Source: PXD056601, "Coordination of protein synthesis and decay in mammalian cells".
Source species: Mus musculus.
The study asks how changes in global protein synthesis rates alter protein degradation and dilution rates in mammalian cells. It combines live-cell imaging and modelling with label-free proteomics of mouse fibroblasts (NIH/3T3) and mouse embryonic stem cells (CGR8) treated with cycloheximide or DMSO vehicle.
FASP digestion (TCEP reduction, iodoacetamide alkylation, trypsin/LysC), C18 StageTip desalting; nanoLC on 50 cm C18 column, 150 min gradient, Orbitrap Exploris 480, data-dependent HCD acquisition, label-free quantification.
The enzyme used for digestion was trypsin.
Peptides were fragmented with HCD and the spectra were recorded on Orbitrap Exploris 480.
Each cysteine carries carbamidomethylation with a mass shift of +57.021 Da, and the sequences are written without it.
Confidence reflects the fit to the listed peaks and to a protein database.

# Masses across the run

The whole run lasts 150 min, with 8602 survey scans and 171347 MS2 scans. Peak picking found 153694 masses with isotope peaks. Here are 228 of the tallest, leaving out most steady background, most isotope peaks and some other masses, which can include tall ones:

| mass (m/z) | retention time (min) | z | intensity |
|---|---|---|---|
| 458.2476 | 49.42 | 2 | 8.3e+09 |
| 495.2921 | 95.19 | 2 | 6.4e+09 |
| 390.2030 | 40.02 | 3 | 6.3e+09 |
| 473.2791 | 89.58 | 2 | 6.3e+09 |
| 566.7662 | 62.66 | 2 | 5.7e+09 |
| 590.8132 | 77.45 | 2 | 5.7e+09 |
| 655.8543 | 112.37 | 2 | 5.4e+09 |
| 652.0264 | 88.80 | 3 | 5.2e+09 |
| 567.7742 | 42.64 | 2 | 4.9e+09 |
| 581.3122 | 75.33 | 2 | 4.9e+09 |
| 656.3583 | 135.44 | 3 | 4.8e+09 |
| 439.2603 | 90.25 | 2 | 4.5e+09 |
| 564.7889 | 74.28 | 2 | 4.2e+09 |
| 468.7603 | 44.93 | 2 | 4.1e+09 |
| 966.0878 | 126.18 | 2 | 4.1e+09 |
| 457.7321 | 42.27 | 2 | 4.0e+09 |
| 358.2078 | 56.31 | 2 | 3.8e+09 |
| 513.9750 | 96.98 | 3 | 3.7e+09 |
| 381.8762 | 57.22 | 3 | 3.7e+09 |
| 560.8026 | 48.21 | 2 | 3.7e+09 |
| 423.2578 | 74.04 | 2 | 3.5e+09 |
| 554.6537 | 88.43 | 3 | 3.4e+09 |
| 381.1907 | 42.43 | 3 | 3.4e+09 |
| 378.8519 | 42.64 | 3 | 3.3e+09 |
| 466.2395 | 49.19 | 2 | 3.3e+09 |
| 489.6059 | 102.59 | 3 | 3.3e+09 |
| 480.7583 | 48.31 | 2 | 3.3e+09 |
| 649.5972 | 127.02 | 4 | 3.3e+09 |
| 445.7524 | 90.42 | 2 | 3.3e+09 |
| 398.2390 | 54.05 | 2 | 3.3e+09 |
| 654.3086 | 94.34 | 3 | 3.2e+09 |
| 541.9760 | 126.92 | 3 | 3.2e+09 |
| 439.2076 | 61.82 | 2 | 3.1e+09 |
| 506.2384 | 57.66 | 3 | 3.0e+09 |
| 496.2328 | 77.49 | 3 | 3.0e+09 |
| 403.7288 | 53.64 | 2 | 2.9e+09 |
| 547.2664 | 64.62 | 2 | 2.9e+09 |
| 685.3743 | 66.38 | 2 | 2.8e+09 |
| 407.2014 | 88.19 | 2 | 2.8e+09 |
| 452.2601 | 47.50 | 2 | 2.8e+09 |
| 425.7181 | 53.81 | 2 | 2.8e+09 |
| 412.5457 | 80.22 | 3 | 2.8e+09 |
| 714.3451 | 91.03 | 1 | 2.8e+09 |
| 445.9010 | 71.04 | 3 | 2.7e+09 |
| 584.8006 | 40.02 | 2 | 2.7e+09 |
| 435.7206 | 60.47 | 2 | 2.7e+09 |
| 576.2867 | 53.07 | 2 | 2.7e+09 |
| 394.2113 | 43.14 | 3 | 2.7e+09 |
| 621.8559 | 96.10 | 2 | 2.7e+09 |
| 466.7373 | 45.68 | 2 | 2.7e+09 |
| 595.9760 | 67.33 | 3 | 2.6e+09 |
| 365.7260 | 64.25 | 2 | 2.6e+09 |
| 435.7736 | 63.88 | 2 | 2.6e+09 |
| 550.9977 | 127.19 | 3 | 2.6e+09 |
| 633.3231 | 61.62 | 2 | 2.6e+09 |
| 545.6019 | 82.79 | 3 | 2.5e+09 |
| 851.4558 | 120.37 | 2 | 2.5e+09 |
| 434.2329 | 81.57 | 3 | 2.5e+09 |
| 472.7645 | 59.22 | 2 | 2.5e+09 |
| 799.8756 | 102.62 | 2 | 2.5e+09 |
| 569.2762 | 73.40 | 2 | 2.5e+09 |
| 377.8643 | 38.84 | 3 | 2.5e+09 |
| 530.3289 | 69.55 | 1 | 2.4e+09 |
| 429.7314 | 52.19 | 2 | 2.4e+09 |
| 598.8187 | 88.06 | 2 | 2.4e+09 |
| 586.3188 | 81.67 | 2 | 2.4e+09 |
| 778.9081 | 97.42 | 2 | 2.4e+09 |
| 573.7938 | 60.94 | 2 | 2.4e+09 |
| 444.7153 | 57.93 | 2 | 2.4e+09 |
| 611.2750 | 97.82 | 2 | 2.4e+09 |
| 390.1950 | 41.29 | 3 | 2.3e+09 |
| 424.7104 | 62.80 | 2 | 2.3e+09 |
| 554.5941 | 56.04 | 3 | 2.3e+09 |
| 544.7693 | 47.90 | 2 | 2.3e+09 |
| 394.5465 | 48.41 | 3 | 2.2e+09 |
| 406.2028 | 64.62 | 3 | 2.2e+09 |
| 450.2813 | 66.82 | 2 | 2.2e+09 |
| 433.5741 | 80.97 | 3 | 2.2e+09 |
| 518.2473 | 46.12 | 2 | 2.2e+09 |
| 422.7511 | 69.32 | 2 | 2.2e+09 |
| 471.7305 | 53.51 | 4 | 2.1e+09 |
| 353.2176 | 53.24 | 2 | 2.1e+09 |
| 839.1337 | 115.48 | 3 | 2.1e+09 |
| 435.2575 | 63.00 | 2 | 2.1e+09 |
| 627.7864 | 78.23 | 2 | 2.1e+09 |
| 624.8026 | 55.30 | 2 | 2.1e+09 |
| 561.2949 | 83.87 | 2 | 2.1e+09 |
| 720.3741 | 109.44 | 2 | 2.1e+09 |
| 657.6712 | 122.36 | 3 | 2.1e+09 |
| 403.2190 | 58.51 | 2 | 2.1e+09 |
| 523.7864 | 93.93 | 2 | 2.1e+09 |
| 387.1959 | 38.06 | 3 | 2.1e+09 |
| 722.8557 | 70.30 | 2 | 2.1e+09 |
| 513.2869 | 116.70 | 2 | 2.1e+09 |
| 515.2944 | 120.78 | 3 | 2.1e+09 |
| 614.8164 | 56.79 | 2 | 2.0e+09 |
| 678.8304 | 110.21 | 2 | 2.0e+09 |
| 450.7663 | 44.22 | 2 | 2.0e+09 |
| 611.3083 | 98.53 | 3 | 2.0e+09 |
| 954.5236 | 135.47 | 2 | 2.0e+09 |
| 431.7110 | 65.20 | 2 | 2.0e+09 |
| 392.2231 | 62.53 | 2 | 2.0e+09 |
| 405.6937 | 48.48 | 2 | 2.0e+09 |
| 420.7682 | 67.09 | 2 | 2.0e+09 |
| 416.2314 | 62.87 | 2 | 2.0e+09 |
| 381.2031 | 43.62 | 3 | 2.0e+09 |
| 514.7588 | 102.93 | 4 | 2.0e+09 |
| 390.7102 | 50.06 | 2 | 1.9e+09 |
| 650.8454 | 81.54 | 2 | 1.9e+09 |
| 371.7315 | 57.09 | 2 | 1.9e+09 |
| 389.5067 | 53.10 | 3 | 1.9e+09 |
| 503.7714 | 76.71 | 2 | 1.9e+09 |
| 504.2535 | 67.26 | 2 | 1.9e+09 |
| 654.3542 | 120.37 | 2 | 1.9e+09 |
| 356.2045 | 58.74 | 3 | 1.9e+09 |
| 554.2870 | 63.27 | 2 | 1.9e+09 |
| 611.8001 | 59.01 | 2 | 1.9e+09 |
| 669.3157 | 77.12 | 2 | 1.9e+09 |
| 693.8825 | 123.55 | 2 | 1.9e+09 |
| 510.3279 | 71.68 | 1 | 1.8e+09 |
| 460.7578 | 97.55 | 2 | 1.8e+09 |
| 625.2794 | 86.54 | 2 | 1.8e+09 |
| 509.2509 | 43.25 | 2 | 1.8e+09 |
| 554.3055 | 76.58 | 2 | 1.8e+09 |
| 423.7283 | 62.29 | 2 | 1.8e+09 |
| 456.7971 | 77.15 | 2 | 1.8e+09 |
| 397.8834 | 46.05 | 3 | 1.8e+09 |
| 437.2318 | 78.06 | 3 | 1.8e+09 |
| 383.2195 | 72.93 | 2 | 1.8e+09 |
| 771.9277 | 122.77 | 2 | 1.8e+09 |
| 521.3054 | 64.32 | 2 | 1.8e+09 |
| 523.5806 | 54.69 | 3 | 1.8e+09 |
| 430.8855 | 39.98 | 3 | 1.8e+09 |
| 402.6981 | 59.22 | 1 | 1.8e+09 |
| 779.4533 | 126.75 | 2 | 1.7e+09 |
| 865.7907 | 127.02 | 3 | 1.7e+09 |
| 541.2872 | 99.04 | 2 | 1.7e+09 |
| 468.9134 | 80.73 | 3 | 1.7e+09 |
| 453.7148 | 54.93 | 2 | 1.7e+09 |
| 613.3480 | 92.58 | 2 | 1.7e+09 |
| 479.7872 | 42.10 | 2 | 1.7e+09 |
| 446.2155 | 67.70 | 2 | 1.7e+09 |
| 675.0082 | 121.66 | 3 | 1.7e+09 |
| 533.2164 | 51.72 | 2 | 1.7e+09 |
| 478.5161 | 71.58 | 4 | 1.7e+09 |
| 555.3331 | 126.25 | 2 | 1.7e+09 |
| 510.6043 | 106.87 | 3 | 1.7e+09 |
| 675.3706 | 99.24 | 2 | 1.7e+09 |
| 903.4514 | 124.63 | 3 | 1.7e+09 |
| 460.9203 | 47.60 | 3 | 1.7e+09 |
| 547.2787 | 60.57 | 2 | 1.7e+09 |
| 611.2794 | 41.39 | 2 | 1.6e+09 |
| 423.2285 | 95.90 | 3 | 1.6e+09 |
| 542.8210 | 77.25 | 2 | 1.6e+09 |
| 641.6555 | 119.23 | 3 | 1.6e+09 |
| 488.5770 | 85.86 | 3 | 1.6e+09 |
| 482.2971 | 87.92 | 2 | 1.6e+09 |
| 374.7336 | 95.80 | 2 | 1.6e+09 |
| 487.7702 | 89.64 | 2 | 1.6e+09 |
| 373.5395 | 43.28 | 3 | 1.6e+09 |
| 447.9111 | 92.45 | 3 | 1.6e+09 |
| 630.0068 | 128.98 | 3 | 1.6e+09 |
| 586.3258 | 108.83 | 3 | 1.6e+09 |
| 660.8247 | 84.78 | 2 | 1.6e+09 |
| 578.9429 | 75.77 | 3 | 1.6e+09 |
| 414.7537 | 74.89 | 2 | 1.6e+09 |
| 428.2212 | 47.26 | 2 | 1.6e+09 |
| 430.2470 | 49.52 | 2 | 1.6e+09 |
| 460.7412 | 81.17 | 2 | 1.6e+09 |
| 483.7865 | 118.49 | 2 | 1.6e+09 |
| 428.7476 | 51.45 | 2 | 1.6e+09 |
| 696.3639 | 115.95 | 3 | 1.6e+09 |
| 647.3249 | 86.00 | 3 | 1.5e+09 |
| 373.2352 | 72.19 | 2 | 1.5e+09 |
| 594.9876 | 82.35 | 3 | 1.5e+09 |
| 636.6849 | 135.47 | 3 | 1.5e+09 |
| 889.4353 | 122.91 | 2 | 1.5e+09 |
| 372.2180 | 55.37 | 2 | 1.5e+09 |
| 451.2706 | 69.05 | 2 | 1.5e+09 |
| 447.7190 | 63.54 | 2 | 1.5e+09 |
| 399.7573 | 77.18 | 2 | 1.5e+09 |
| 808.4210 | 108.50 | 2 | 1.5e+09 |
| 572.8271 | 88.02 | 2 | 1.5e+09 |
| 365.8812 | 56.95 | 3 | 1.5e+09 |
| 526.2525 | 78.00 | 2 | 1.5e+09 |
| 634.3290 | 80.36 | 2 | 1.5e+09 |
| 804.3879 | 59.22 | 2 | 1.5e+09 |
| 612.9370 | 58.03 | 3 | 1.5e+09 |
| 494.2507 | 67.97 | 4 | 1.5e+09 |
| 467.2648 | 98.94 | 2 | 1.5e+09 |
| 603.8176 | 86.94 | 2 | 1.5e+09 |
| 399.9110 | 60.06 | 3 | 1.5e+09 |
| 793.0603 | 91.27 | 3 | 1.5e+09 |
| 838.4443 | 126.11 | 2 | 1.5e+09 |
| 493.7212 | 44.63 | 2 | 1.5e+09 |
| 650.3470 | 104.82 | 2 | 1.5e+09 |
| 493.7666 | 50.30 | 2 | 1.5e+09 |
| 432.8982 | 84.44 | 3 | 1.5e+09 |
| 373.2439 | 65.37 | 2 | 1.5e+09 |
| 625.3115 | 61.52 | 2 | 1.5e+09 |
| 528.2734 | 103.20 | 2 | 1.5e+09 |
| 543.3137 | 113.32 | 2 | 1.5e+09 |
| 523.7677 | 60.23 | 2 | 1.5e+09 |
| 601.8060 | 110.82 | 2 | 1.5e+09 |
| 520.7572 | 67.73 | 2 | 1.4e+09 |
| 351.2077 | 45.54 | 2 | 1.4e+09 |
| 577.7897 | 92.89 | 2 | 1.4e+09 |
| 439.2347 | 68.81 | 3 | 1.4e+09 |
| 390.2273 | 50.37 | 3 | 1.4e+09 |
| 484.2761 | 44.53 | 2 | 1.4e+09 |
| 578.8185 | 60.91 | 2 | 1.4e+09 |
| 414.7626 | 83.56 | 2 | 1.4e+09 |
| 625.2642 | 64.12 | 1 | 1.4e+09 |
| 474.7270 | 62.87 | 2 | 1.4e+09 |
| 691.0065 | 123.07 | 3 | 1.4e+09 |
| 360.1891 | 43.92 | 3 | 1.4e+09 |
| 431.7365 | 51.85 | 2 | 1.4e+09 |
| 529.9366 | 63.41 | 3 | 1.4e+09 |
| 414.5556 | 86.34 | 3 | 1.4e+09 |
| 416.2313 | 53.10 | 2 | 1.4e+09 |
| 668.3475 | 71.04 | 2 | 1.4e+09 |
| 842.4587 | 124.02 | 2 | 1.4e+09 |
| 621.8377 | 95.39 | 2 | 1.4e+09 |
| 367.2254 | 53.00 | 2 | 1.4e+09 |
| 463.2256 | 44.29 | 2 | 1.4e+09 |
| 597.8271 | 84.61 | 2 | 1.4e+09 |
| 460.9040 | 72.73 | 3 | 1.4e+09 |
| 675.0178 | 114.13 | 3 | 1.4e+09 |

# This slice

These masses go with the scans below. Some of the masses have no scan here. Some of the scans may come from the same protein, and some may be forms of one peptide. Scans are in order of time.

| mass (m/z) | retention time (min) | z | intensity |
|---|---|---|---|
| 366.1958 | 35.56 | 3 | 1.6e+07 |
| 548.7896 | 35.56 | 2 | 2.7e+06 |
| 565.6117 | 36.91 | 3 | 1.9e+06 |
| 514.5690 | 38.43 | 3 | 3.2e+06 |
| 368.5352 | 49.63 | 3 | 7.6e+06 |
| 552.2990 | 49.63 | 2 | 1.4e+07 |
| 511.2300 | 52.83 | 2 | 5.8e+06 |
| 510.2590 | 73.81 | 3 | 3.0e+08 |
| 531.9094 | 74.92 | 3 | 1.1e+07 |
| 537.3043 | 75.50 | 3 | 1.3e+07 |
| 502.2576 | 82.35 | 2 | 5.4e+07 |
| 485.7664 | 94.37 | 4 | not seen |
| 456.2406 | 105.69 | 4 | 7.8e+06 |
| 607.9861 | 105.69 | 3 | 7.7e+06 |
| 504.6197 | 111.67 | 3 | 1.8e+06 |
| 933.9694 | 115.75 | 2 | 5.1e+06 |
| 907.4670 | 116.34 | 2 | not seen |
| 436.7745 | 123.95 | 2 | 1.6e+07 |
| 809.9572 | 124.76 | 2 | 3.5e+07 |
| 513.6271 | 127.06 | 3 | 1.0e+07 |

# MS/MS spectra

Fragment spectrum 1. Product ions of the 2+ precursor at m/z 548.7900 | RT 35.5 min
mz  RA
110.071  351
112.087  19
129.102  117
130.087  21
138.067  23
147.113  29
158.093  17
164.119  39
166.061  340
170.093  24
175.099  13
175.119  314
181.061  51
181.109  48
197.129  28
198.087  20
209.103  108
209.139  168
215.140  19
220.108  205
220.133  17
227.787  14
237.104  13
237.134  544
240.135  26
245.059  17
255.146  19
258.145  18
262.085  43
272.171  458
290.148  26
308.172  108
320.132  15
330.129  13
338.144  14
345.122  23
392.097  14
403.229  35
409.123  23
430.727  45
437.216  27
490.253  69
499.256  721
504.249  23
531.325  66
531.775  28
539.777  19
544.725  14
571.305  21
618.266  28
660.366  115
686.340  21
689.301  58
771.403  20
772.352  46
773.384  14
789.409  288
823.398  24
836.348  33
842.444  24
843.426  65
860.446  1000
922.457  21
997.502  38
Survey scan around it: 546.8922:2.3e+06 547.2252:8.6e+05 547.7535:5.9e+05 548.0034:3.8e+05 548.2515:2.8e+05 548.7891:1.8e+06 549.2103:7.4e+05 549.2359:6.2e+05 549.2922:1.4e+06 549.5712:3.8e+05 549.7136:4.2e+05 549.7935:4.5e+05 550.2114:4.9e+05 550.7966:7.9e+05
Ion assignments: y1 +R 175.12 | y2 +D 290.15 | y3 +L 403.23 | y4 +K 531.33 | y5 +E 660.37 | y6 +E 789.41 | y7 +A 860.45 | y7^2 430.73 | y8 +H 997.50 | y8^2 499.26 | b2 +VH 237.13 | b3 +A 308.17 | b4 +E 437.22 | b8 922.46 | y1-NH3 158.09 | y6-H2O 771.40 | y7-NH3 843.43 | y8-H2O^2 490.25 | a2 209.14 | int HA-CO 181.11 | int HA 209.10 | int EK-H2O 240.14 | int EK 258.15 | int HAE-H2O 320.13 | int AEE 330.13 | int HAE 338.14 | imm H 110.07 | imm R-NH3 112.09
Best hit: VHAEEKLDR
Probability: 0.99
From: Transforming, acidic coiled-coil containing protein 2 (Tacc2, E9Q8T1) (or a close relative)

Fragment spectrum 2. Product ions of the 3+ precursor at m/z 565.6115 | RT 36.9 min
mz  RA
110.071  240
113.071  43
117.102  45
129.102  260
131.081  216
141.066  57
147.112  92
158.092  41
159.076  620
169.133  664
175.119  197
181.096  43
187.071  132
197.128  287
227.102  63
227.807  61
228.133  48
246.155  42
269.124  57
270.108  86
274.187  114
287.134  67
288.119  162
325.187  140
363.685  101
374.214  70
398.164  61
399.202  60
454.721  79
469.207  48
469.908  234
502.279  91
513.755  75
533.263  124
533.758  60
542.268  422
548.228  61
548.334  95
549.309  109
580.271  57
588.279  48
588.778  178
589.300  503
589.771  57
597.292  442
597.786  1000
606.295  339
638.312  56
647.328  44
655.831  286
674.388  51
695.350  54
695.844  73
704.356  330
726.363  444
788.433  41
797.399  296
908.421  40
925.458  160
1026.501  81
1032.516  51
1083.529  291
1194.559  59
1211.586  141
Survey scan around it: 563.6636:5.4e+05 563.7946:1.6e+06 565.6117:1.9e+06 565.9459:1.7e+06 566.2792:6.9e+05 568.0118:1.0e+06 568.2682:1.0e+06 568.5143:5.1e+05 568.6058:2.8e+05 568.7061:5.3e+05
Ion assignments: y1 +R 175.12 | y2 +A 246.16 | y3 +Q 374.21 | y5 +SQ 589.30 | y6 +H 726.36 | y6^2 363.69 | y7 +A 797.40 | y7^2 399.20 | y8 +Q 925.46 | y9 +T 1026.50 | y9^2 513.76 | y10 +G 1083.53 | y10^2 542.27 | y11 +Q 1211.59 | y11^2 606.30 | y12^2 +V 655.83 | y13^2 +P 704.36 | y13^3 469.91 | b2 +TG 159.08 | b3 +E 288.12 | y1-NH3 158.09 | y8-NH3^2 454.72 | y10-H2O^2 533.26 | y10-NH3^2 533.76 | y11-NH3 1194.56 | y11-NH3^2 597.79 | y13-H2O^2 695.35 | y13-NH3^2 695.84 | b2-H2O 141.07 | b3-H2O 270.11 | b12-H2O^2 588.28 | a2 131.08 | int PV-CO 169.13 | int GE 187.07 | int PV 197.13 | int EP 227.10 | int VQ 228.13 | int QGT-H2O 269.12 | int QGT 287.13 | int PVQ 325.19 | imm H 110.07
Best hit: TGEPVQGTQAHSQQAR
Probability: 0.99
From: Transforming, acidic coiled-coil containing protein 2 (Tacc2, E9Q8T1)

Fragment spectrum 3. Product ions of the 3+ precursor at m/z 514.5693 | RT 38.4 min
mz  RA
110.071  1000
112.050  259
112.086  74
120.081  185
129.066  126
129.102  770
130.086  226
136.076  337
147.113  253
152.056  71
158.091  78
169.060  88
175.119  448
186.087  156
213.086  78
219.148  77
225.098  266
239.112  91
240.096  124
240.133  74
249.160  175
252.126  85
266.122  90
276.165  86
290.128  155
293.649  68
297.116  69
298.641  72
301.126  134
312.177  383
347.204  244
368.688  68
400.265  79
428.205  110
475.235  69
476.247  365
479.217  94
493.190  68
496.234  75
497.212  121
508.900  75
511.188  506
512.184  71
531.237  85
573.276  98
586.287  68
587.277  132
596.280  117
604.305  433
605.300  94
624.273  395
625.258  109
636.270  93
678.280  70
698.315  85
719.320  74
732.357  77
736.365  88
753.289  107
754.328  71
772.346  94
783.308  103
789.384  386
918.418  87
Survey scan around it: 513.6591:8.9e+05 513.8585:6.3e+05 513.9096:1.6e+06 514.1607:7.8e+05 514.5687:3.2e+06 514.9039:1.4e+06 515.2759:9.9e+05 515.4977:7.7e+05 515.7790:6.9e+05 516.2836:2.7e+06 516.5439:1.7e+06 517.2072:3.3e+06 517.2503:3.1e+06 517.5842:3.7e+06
Ion assignments: y1 +R 175.12 | y2 +T 276.17 | y3 +A 347.20 | y4 +E 476.25 | y5 +Q 604.31 | y6 +Q 732.36 | y7 +G 789.38 | y8 +E 918.42 | y10^2 +NL 573.28 | b2 +SH 225.10 | b5 +GDN 511.19 | b6 +L 624.27 | y1-NH3 158.09 | y5-H2O 586.29 | y5-NH3 587.28 | y5-H2O^2 293.65 | y13-NH3^2 719.32 | b12-NH3^2 625.26 | a6 596.28 | parent-NH3^3 508.90 | int GQ 186.09 | imm H 110.07 | imm R-NH3 112.09
Best hit: SHGDNLEGQQEATR
Probability: 0.99
From: Transforming, acidic coiled-coil containing protein 2 (Tacc2, E9Q8T1)

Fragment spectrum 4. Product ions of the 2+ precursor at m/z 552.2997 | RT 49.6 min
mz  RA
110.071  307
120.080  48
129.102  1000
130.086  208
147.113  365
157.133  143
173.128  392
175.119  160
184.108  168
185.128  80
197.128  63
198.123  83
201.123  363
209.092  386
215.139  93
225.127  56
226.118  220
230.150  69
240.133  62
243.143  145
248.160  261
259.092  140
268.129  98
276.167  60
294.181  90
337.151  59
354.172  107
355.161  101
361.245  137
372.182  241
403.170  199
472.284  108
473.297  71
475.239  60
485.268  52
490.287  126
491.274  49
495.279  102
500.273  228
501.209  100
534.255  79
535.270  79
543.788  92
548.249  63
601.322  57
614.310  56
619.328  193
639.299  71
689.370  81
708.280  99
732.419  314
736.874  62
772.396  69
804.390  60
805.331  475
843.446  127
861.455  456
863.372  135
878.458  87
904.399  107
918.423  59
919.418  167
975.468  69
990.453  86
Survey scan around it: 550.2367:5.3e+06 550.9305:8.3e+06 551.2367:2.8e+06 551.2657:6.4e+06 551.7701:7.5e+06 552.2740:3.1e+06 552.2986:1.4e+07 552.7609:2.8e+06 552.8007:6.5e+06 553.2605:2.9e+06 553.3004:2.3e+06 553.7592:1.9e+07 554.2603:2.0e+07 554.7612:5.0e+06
Ion assignments: y1 +K 147.11 | y2 +T 248.16 | y3 +L 361.25 | y4 +E 490.29 | y5 +E 619.33 | y6 +I 732.42 | y7 +E 861.46 | y8^2 +K 495.28 | b2 +NK 243.14 | b3 +E 372.18 | b4 +I 485.27 | b5 +E 614.31 | y1-H2O 129.10 | y1-NH3 130.09 | y2-H2O 230.15 | y4-H2O 472.28 | y5-H2O 601.32 | y7-H2O 843.45 | b2-NH3 226.12 | b3-H2O 354.17 | b3-NH3 355.16 | parent-NH3^2 543.79 | int KEIE 500.27
Best hit: NKEIEELTK
Probability: 0.99
From: Transforming, acidic coiled-coil containing protein 2 (Tacc2, E9Q8T1)

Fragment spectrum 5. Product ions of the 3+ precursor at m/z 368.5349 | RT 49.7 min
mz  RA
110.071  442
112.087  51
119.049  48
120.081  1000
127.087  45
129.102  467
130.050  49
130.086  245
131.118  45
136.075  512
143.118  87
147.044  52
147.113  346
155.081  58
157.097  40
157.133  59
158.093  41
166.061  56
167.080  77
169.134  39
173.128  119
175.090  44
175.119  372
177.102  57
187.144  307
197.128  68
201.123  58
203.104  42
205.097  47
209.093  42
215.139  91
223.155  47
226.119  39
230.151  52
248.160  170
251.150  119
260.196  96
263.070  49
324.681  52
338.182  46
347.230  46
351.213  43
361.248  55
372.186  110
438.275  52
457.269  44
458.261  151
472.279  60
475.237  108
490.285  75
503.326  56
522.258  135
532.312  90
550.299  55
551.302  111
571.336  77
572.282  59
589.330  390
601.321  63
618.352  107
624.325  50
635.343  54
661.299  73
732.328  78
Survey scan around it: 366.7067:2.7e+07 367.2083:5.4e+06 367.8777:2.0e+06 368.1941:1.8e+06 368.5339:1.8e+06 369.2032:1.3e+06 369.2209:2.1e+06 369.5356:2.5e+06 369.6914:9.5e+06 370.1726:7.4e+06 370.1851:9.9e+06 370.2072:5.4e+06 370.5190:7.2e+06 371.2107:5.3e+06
Same neutral mass as scan 4, at another charge and at about the same time. Recurring here: scan 4's b3, y1, y2, y3 and y4.
Ion assignments: y1 +K 147.11 | y2 +T 248.16 | y3 +L 361.25 | y4 +E 490.29 | b3 +NKE 372.19 | y1-H2O 129.10 | y1-NH3 130.09 | y2-H2O 230.15 | y4-H2O 472.28 | y5-H2O 601.32 | b2-NH3 226.12
Best hit: NKEIEELTK
Probability: 0.99
From: Transforming, acidic coiled-coil containing protein 2 (Tacc2, E9Q8T1)

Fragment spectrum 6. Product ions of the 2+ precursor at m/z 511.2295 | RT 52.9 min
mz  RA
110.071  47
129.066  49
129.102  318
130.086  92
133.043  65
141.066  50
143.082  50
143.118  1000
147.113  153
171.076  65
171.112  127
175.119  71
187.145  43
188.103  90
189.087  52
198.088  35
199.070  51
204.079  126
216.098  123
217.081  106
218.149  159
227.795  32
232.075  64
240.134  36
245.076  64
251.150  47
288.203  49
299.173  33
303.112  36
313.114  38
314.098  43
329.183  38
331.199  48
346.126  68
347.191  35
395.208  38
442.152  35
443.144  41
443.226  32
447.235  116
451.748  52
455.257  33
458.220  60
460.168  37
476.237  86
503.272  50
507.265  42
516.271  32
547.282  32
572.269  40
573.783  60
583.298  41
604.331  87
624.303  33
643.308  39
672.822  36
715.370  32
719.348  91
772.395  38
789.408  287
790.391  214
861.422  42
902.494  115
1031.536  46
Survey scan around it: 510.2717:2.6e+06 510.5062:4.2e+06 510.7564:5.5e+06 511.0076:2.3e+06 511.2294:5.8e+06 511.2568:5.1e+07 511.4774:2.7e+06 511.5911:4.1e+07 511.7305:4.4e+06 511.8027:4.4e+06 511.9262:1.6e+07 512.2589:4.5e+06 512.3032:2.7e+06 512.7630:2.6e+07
Ion assignments: y1 +R 175.12 | y4 +AWA 503.27 | y6 +SE 719.35 | y7 +A 790.39 | y8 +A 861.42 | b2 +CA 232.08 | b3 +A 303.11 | a1 133.04 | a2 204.08
Best hit: CAASEAWAR
Probability: 0.90
From: HEAT repeat-containing protein 5A (Heatr5a, Q5PRF0)

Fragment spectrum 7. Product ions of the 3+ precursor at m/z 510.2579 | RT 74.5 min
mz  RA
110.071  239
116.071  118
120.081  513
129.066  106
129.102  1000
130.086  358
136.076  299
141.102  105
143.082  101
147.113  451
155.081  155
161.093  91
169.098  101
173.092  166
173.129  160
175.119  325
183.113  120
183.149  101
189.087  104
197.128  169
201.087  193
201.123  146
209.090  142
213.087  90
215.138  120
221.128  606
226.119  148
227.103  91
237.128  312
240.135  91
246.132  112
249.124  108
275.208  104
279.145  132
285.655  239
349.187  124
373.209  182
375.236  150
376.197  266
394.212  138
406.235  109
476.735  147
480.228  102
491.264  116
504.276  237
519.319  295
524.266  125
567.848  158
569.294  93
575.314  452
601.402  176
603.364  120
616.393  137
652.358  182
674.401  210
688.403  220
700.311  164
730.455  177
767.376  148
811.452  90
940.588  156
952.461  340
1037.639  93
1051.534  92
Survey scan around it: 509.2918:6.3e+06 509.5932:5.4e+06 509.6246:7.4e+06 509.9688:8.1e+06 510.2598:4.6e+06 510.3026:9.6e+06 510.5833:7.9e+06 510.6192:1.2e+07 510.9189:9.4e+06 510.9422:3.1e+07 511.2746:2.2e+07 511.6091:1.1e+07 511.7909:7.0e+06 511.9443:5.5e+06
Ion assignments: y1 +R 175.12 | y5 603.36 | y6 +A 674.40 | y7^2 +H 406.24 | b2 +EA 201.09 | y4-NH3^2 237.13 | a2 173.09 | imm H 110.07
Best hit: EAAEVSEHAIMLAR at M+2
Probability: 0.65
From: HEAT repeat-containing protein 5A (Heatr5a, Q5PRF0), if the peptide is right

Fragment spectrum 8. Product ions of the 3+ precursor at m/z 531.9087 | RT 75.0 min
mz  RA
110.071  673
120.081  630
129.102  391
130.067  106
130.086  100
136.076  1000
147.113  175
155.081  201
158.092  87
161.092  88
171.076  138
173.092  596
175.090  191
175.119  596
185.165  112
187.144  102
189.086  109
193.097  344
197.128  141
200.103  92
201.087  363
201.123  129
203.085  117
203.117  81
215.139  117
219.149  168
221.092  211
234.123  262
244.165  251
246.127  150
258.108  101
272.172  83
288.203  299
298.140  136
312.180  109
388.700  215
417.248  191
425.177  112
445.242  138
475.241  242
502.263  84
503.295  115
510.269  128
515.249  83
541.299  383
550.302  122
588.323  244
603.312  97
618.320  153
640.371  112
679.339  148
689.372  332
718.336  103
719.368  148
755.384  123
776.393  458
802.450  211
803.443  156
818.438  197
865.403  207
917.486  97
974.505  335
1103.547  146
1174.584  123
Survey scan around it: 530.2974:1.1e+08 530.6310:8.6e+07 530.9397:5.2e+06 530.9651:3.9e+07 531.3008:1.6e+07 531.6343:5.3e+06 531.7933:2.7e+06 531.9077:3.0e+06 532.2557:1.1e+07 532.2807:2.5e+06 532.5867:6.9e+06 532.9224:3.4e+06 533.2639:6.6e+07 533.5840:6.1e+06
Ion assignments: y1 +R 175.12 | y2 +L 288.20 | y5 +SDQ 618.32 | y6 +H 755.38 | b2 +MA 203.09 | y1-NH3 158.09 | a2 175.09 | int ATDH 425.18 | imm H 110.07 | imm F 120.08
Best hit: MAFMAATDHSDQLR
Probability: 0.90
From: HEAT repeat-containing protein 5A (Heatr5a, Q5PRF0)
Likely co-fragmented peptide: AEGYAEGDLTLYHR [z=3] - b2 201.09 | b3 258.11 | y2 312.18 | y3 475.24 | y4 588.32 | y5 689.37 | y6 802.45 | y7 917.49 | y8 974.51 | y9 1103.55 | y10 1174.58

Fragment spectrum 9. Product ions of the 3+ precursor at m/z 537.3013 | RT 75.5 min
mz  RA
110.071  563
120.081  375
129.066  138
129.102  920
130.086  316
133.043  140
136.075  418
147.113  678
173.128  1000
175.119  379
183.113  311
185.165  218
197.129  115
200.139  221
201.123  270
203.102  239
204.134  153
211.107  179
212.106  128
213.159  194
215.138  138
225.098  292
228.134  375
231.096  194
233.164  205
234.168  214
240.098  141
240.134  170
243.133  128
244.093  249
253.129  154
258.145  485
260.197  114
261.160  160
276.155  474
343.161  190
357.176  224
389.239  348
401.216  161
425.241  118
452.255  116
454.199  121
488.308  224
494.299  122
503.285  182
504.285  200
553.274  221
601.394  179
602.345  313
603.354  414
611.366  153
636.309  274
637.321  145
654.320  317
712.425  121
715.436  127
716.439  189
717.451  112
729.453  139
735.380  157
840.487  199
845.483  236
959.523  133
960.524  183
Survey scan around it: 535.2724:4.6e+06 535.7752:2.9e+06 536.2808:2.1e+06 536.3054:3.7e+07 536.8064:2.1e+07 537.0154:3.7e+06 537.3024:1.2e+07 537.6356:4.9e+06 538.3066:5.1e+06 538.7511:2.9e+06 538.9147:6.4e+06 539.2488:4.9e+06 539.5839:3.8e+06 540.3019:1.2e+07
Ion assignments: y1 +K 147.11 | y2 +E 276.16 | y3 +L 389.24 | y4 +V 488.31 | y5 +L 601.39 | y6 +Q 729.45 | b2 +SI 201.12 | b5 +SHQ 553.27 | b6 +T 654.32 | y1-H2O 129.10 | y1-NH3 130.09 | y2-H2O 258.15 | y6-NH3 712.43 | y7-NH3 840.49 | b2-H2O 183.11 | b6-H2O 636.31 | b7-H2O 735.38 | a2 173.13 | imm H 110.07
Best hit: SISHQTVQQLVLEK
Probability: 0.99
From: Transforming, acidic coiled-coil containing protein 2 (Tacc2, E9Q8T1)

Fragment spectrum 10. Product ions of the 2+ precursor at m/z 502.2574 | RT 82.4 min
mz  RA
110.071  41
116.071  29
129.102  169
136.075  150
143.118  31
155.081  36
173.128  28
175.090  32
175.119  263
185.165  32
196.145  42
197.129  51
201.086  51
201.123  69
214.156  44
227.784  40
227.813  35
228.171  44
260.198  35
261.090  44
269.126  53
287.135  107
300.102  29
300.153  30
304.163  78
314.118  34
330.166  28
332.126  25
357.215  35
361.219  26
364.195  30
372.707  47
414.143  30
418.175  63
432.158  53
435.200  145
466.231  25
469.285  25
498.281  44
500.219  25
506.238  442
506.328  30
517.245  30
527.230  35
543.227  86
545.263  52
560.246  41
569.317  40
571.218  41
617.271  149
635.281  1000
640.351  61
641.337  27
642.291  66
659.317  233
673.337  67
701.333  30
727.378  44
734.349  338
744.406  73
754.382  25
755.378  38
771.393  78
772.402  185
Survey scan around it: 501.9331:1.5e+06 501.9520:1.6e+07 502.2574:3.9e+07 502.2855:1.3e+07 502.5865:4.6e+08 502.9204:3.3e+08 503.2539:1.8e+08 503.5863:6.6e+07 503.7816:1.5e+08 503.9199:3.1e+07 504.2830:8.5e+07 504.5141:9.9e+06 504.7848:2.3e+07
Ion assignments: none
Best hit: no peptide assigned
Part of the spectrum fits: VKEGMNIVEAMER [z=3] - y1 175.12 | b2 228.17 | y2 304.16 | b3 357.22 | y3 435.20 | y4 506.24 | y5 635.28 | b6 659.32 | y6 734.35 | b7 772.40

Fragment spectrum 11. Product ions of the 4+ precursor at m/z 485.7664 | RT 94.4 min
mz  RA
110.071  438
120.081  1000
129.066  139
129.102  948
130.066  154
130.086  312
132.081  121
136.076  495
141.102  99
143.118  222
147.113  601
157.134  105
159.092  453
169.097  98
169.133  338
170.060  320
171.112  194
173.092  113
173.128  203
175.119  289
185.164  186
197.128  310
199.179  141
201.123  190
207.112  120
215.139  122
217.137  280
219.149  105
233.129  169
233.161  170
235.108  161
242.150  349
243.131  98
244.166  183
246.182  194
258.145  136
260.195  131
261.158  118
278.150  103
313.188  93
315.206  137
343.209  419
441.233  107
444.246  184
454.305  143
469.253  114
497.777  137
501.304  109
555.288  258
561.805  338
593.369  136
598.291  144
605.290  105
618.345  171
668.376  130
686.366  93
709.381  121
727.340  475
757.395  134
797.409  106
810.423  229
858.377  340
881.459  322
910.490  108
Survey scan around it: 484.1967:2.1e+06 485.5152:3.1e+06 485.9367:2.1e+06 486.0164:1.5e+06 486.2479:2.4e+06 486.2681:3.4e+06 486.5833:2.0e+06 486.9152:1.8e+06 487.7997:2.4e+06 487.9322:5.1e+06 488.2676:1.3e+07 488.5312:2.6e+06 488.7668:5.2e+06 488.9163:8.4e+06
Ion assignments: y1 +K 147.11 | y7 810.42 | y8 +A 881.46 | y8^2 441.23 | y9^2 +L 497.78 | y11^2 +GA 561.81 | y12^2 +L 618.35 | b2 +IF 261.16 | b5 +EQS 605.29 | y1-H2O 129.10 | y1-NH3 130.09 | a2 233.16 | int LGA 242.15 | int GALA 313.19 | imm H 110.07 | imm F 120.08
Best hit: IFEQSVLGALAADRPHSK at M+1
Probability: 0.90
From: Transforming, acidic coiled-coil containing protein 2 (Tacc2, E9Q8T1)

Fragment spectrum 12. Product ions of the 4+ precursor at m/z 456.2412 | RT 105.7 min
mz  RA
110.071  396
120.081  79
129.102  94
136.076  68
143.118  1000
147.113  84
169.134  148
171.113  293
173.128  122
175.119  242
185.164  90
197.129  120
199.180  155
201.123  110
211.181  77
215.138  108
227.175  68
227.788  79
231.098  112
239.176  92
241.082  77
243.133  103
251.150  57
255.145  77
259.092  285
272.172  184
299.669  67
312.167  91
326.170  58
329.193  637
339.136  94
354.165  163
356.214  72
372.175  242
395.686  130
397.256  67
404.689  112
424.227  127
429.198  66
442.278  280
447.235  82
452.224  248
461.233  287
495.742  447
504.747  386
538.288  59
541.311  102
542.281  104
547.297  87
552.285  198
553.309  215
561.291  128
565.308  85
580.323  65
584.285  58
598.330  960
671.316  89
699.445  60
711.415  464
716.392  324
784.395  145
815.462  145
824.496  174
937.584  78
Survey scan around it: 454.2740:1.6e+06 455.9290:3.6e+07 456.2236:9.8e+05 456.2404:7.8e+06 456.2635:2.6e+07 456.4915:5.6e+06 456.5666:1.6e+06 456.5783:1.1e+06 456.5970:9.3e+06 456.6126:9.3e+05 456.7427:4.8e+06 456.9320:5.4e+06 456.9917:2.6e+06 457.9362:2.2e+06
Ion assignments: y1 +R 175.12 | y2 +P 272.17 | y3 +G 329.19 | y4 +I 442.28 | b2 +SL 201.12 | b6 671.32 | b7 +L 784.40 | b8^2 +H 461.23 | b9^2 +S 504.75 | b10^2 +L 561.29 | y2-NH3 255.15 | y3-NH3 312.17 | y5-NH3 553.31 | b8-H2O^2 452.22 | b9-H2O^2 495.74 | b10-H2O^2 552.29 | a2 173.13 | imm H 110.07 | imm F 120.08
Best hit: SLHDFALHSLMQIGPR
Probability: 0.99
From: HEAT repeat-containing protein 5A (Heatr5a, Q5PRF0)
Likely co-fragmented peptide: GLEELLIGGSHLK [z=3] - y1 147.11 | b2 171.11 | y3 397.26 | b4 429.20 | y5 541.31 | b5 542.28 | y6 598.33 | y7 711.42 | y8 824.50 | y9 937.58

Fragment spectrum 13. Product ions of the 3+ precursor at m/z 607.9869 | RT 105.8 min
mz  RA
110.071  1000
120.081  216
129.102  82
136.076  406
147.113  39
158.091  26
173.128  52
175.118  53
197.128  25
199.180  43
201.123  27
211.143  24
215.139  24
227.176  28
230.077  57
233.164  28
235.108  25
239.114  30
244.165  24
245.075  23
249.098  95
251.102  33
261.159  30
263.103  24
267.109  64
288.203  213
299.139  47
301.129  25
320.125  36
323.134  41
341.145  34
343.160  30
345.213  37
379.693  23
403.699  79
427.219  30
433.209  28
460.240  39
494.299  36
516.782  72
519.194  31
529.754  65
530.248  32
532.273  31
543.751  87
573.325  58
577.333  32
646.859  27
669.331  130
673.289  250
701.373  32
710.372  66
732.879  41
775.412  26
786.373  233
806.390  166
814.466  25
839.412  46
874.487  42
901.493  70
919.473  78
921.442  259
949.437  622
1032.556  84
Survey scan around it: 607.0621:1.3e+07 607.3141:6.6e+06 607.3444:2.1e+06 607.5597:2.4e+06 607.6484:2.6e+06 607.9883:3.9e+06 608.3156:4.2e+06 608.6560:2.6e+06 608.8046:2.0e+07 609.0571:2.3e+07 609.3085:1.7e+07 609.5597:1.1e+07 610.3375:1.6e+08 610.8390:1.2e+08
Ion assignments: y1 +R 175.12 | y6 701.37 | y7 +L 814.47 | y8 +S 901.49 | b2 +SL 201.12 | b8 921.44 | y1-NH3 158.09 | a2 173.13 | imm H 110.07 | imm F 120.08
Best hit: SLHDFALHSLMQIGPR
Probability: 0.90
From: HEAT repeat-containing protein 5A (Heatr5a, Q5PRF0)
Likely co-fragmented peptide: VPSPLTDEEGDFILIHHEDLR [z=4] - b2 197.13 | y2 288.20 | b5 494.30 | y4 532.27 | y5 669.33 | b7 710.37 | y6 806.39 | b8 839.41 | y7 919.47 | y8 1032.56

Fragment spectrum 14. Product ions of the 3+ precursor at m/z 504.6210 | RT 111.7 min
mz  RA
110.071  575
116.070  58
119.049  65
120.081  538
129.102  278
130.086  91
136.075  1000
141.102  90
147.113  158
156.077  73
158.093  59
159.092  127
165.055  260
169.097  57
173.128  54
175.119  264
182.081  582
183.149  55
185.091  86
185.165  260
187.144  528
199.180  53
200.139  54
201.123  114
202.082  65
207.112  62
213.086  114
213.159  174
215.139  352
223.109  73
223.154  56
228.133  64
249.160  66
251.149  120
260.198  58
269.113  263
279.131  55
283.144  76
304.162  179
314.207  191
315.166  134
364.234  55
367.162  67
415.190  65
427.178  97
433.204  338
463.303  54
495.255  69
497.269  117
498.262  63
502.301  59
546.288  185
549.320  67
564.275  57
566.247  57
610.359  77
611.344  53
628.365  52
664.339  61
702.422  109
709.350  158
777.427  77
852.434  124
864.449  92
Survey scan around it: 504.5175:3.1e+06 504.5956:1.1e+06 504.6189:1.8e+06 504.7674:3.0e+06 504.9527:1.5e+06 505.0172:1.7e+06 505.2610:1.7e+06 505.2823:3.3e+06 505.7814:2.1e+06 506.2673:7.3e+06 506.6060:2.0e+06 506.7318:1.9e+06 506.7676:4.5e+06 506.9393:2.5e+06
Ion assignments: y1 +R 175.12 | y4 +EVV 502.30 | y6 +SL 702.42 | b5 498.26 | y1-NH3 158.09 | b4-H2O 367.16
Best hit: ESPAIQLASLEVVR
Probability: 0.90
From: HEAT repeat-containing protein 5A (Heatr5a, Q5PRF0)

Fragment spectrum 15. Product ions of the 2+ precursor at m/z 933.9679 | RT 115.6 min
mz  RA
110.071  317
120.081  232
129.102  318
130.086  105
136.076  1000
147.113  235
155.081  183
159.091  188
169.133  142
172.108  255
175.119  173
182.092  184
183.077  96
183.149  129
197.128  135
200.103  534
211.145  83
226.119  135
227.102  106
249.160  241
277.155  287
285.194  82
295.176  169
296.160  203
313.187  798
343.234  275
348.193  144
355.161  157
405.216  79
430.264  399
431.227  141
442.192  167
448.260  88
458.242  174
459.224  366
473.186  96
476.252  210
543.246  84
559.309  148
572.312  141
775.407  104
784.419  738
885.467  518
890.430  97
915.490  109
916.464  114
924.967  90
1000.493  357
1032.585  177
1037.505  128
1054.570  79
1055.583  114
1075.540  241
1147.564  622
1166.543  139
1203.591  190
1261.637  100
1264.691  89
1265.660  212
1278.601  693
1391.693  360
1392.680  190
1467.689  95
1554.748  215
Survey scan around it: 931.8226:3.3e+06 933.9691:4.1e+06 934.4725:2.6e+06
Ion assignments: y1 +K 147.11 | y3 +PV 343.23 | y4 +S 430.26 | y5 +E 559.31 | y7 +PQ 784.42 | y8 +T 885.47 | y9 +D 1000.49 | y10 +F 1147.56 | y11 +M 1278.60 | y12 +L 1391.69 | y13 +Y 1554.75 | b2 +QA 200.10 | b3 +L 313.19 | b4 +Y 476.25 | y1-H2O 129.10 | y1-NH3 130.09 | b2-H2O 182.09 | b2-NH3 183.08 | b3-H2O 295.18 | b3-NH3 296.16 | b4-H2O 458.24 | b4-NH3 459.22 | b5-NH3 572.31 | a2 172.11 | a3 285.19 | parent-H2O^2 924.97 | int PV-CO 169.13 | int PV 197.13 | int PQ 226.12 | int LY-CO 249.16 | int LY 277.16 | int ALY 348.19 | int PQE 355.16 | int DTPQ 442.19 | imm F 120.08 | imm Y 136.08
Best hit: QALYLMFDTPQESPVK
Probability: 0.99
From: Transforming, acidic coiled-coil containing protein 2 (Tacc2, E9Q8T1)

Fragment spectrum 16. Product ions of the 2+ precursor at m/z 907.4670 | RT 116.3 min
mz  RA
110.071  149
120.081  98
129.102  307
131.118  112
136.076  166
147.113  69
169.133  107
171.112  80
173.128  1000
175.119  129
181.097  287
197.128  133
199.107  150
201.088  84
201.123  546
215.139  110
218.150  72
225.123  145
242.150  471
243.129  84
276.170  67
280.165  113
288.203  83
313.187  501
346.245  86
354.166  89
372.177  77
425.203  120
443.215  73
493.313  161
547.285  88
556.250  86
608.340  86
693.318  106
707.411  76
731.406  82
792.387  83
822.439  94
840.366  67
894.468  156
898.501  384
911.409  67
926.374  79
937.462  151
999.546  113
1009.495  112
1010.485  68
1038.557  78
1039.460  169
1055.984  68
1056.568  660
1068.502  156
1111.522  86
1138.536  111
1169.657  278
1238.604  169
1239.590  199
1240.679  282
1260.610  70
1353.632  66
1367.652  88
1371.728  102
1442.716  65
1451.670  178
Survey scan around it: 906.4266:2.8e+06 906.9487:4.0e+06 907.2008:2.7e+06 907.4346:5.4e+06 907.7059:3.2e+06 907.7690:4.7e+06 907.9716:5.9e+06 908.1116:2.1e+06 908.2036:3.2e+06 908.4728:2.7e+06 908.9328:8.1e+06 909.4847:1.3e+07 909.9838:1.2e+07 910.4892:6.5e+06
Ion assignments: y1 +R 175.12 | y2 +I 288.20 | y8 898.50 | y9 +T 999.55 | y10 +G 1056.57 | y11 +L 1169.66 | y12 +A 1240.68 | y13 +M 1371.73 | b3 +ELE 372.18 | b4 +A 443.22 | y10-H2O 1038.56 | b2-H2O 225.12 | b3-H2O 354.17 | b4-H2O 425.20 | a2 215.14 | int ALG 242.15
Best hit: ELEAMALGTPAEAIEIR
Probability: 0.99
From: a variant or close relative of Transforming, acidic coiled-coil containing protein 2 (Tacc2, E9Q8T1)

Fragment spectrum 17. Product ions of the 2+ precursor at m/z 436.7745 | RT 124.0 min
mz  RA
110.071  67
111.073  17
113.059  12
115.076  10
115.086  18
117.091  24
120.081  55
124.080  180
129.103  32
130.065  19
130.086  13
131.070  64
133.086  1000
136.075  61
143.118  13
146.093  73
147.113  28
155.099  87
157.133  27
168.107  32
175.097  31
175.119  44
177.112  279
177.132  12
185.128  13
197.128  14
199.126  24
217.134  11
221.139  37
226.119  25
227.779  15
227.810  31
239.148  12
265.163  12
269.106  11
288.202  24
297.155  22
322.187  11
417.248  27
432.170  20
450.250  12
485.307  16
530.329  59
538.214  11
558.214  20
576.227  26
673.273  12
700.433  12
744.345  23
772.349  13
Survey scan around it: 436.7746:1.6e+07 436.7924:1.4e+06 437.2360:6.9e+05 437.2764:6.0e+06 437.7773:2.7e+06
Ion assignments: none
Best hit: not identified

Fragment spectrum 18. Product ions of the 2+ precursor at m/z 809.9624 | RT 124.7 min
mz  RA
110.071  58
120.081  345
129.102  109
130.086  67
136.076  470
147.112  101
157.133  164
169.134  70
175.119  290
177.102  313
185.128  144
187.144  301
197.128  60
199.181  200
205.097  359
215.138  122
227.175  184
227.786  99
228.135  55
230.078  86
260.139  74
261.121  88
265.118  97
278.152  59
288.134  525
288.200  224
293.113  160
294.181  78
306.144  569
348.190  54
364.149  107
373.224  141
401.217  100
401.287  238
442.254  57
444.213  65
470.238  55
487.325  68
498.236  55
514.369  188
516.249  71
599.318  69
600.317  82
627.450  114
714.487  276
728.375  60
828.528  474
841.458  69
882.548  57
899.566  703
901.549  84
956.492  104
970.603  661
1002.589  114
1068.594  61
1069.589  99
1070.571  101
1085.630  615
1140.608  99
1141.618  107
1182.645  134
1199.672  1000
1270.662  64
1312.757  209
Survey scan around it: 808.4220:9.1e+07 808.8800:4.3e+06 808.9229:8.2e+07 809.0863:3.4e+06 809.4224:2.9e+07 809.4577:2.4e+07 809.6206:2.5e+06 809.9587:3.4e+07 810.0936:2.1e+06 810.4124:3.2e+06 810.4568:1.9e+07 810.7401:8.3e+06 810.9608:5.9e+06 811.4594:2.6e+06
Ion assignments: y1 +K 147.11 | y4 +NIL 487.33 | y8 901.55 | y9 +T 1002.59 | b2 +IL 227.18 | y1-H2O 129.10 | y1-NH3 130.09 | b6-NH3 599.32 | a2 199.18 | imm F 120.08 | b6-NH3+i 600.32
Best hit: ILANGFTDTVVNILK at M+1
Probability: 0.45
Alternatives: ILAN[+0.9840]GFTDTVVNILK, 0.25
From: HEAT repeat-containing protein 5A (Heatr5a, Q5PRF0), if the peptide is right

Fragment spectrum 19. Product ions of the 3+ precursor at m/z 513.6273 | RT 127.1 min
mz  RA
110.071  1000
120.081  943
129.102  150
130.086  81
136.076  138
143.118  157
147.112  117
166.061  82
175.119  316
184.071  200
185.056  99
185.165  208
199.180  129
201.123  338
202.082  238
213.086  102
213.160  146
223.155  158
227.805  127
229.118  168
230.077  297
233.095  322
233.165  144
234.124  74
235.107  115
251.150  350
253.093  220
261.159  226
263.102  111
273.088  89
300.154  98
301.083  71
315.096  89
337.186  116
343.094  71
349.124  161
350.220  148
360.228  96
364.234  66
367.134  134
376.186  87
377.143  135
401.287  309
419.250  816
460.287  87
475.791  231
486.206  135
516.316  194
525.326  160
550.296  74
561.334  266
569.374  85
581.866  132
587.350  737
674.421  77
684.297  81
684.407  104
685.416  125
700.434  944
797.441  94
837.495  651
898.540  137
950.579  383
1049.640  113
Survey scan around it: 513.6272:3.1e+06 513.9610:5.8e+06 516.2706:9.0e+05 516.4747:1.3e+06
Ion assignments: y1 +R 175.12 | y3 +LI 401.29 | y4 +D 516.32 | y5 +A 587.35 | y6 +L 700.43 | y7 +H 837.50 | y7^2 419.25 | y8 +L 950.58 | y8^2 475.79 | y9 +V 1049.64 | y9^2 525.33 | y10^2 +L 581.87 | b2 +ND 230.08 | b3 +F 377.14 | a2 202.08 | int LV-CO 185.17 | int DL-CO 201.12 | int LV 213.16 | int LH-CO 223.16 | int DL 229.12 | int FL-CO 233.17 | int DF-CO 235.11 | int LH 251.15 | int FL 261.16 | int DF 263.10 | int LAD 300.15 | int VLH 350.22 | int FLV 360.23 | int LHL 364.23 | int DFL 376.19 | imm H 110.07 | imm F 120.08
Best hit: NDFLVLHLADLIR
Probability: 0.99
From: HEAT repeat-containing protein 5A (Heatr5a, Q5PRF0)

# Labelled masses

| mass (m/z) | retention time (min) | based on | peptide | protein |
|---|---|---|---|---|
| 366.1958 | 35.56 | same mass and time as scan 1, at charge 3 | VHAEEKLDR | Tacc2 (or a close relative) |
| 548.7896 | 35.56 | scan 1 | VHAEEKLDR | Tacc2 (or a close relative) |
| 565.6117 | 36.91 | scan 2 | TGEPVQGTQAHSQQAR | Tacc2 |
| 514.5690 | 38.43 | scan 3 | SHGDNLEGQQEATR | Tacc2 |
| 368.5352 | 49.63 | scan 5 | NKEIEELTK | Tacc2 |
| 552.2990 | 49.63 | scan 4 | NKEIEELTK | Tacc2 |
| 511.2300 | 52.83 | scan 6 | CAASEAWAR | Heatr5a |
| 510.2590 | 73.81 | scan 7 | EAAEVSEHAIMLAR at M+2 (uncertain) | Heatr5a, if the peptide is right |
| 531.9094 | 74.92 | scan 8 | MAFMAATDHSDQLR | Heatr5a |
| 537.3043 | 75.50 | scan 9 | SISHQTVQQLVLEK | Tacc2 |
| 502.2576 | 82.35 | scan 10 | unassigned | - |
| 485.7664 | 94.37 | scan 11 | IFEQSVLGALAADRPHSK at M+1 | Tacc2 |
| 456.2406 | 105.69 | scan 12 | SLHDFALHSLMQIGPR | Heatr5a |
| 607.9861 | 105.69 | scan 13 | SLHDFALHSLMQIGPR | Heatr5a |
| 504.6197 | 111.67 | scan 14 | ESPAIQLASLEVVR | Heatr5a |
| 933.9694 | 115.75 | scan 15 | QALYLMFDTPQESPVK | Tacc2 |
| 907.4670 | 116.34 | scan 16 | ELEAMALGTPAEAIEIR | a variant or close relative of Tacc2 |
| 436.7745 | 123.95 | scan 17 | unassigned | - |
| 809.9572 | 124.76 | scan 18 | ILANGFTDTVVNILK at M+1 (only a guess) | Heatr5a, if the peptide is right |
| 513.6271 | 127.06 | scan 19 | NDFLVLHLADLIR | Heatr5a |

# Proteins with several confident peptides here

- Scans 1, 2, 3, 4, 5, 9, 11, 15 and 16: 8 peptides of Transforming, acidic coiled-coil containing protein 2 (Tacc2, E9Q8T1) or of its close relatives.
- Scans 6, 8, 12, 13, 14 and 19: 5 peptides of HEAT repeat-containing protein 5A (Heatr5a, Q5PRF0). These scans cover residues 872-880, 1258-1284, 1618-1631 and 1968-1983 of its 2038 residues. Scans 7 and 18 may belong here too.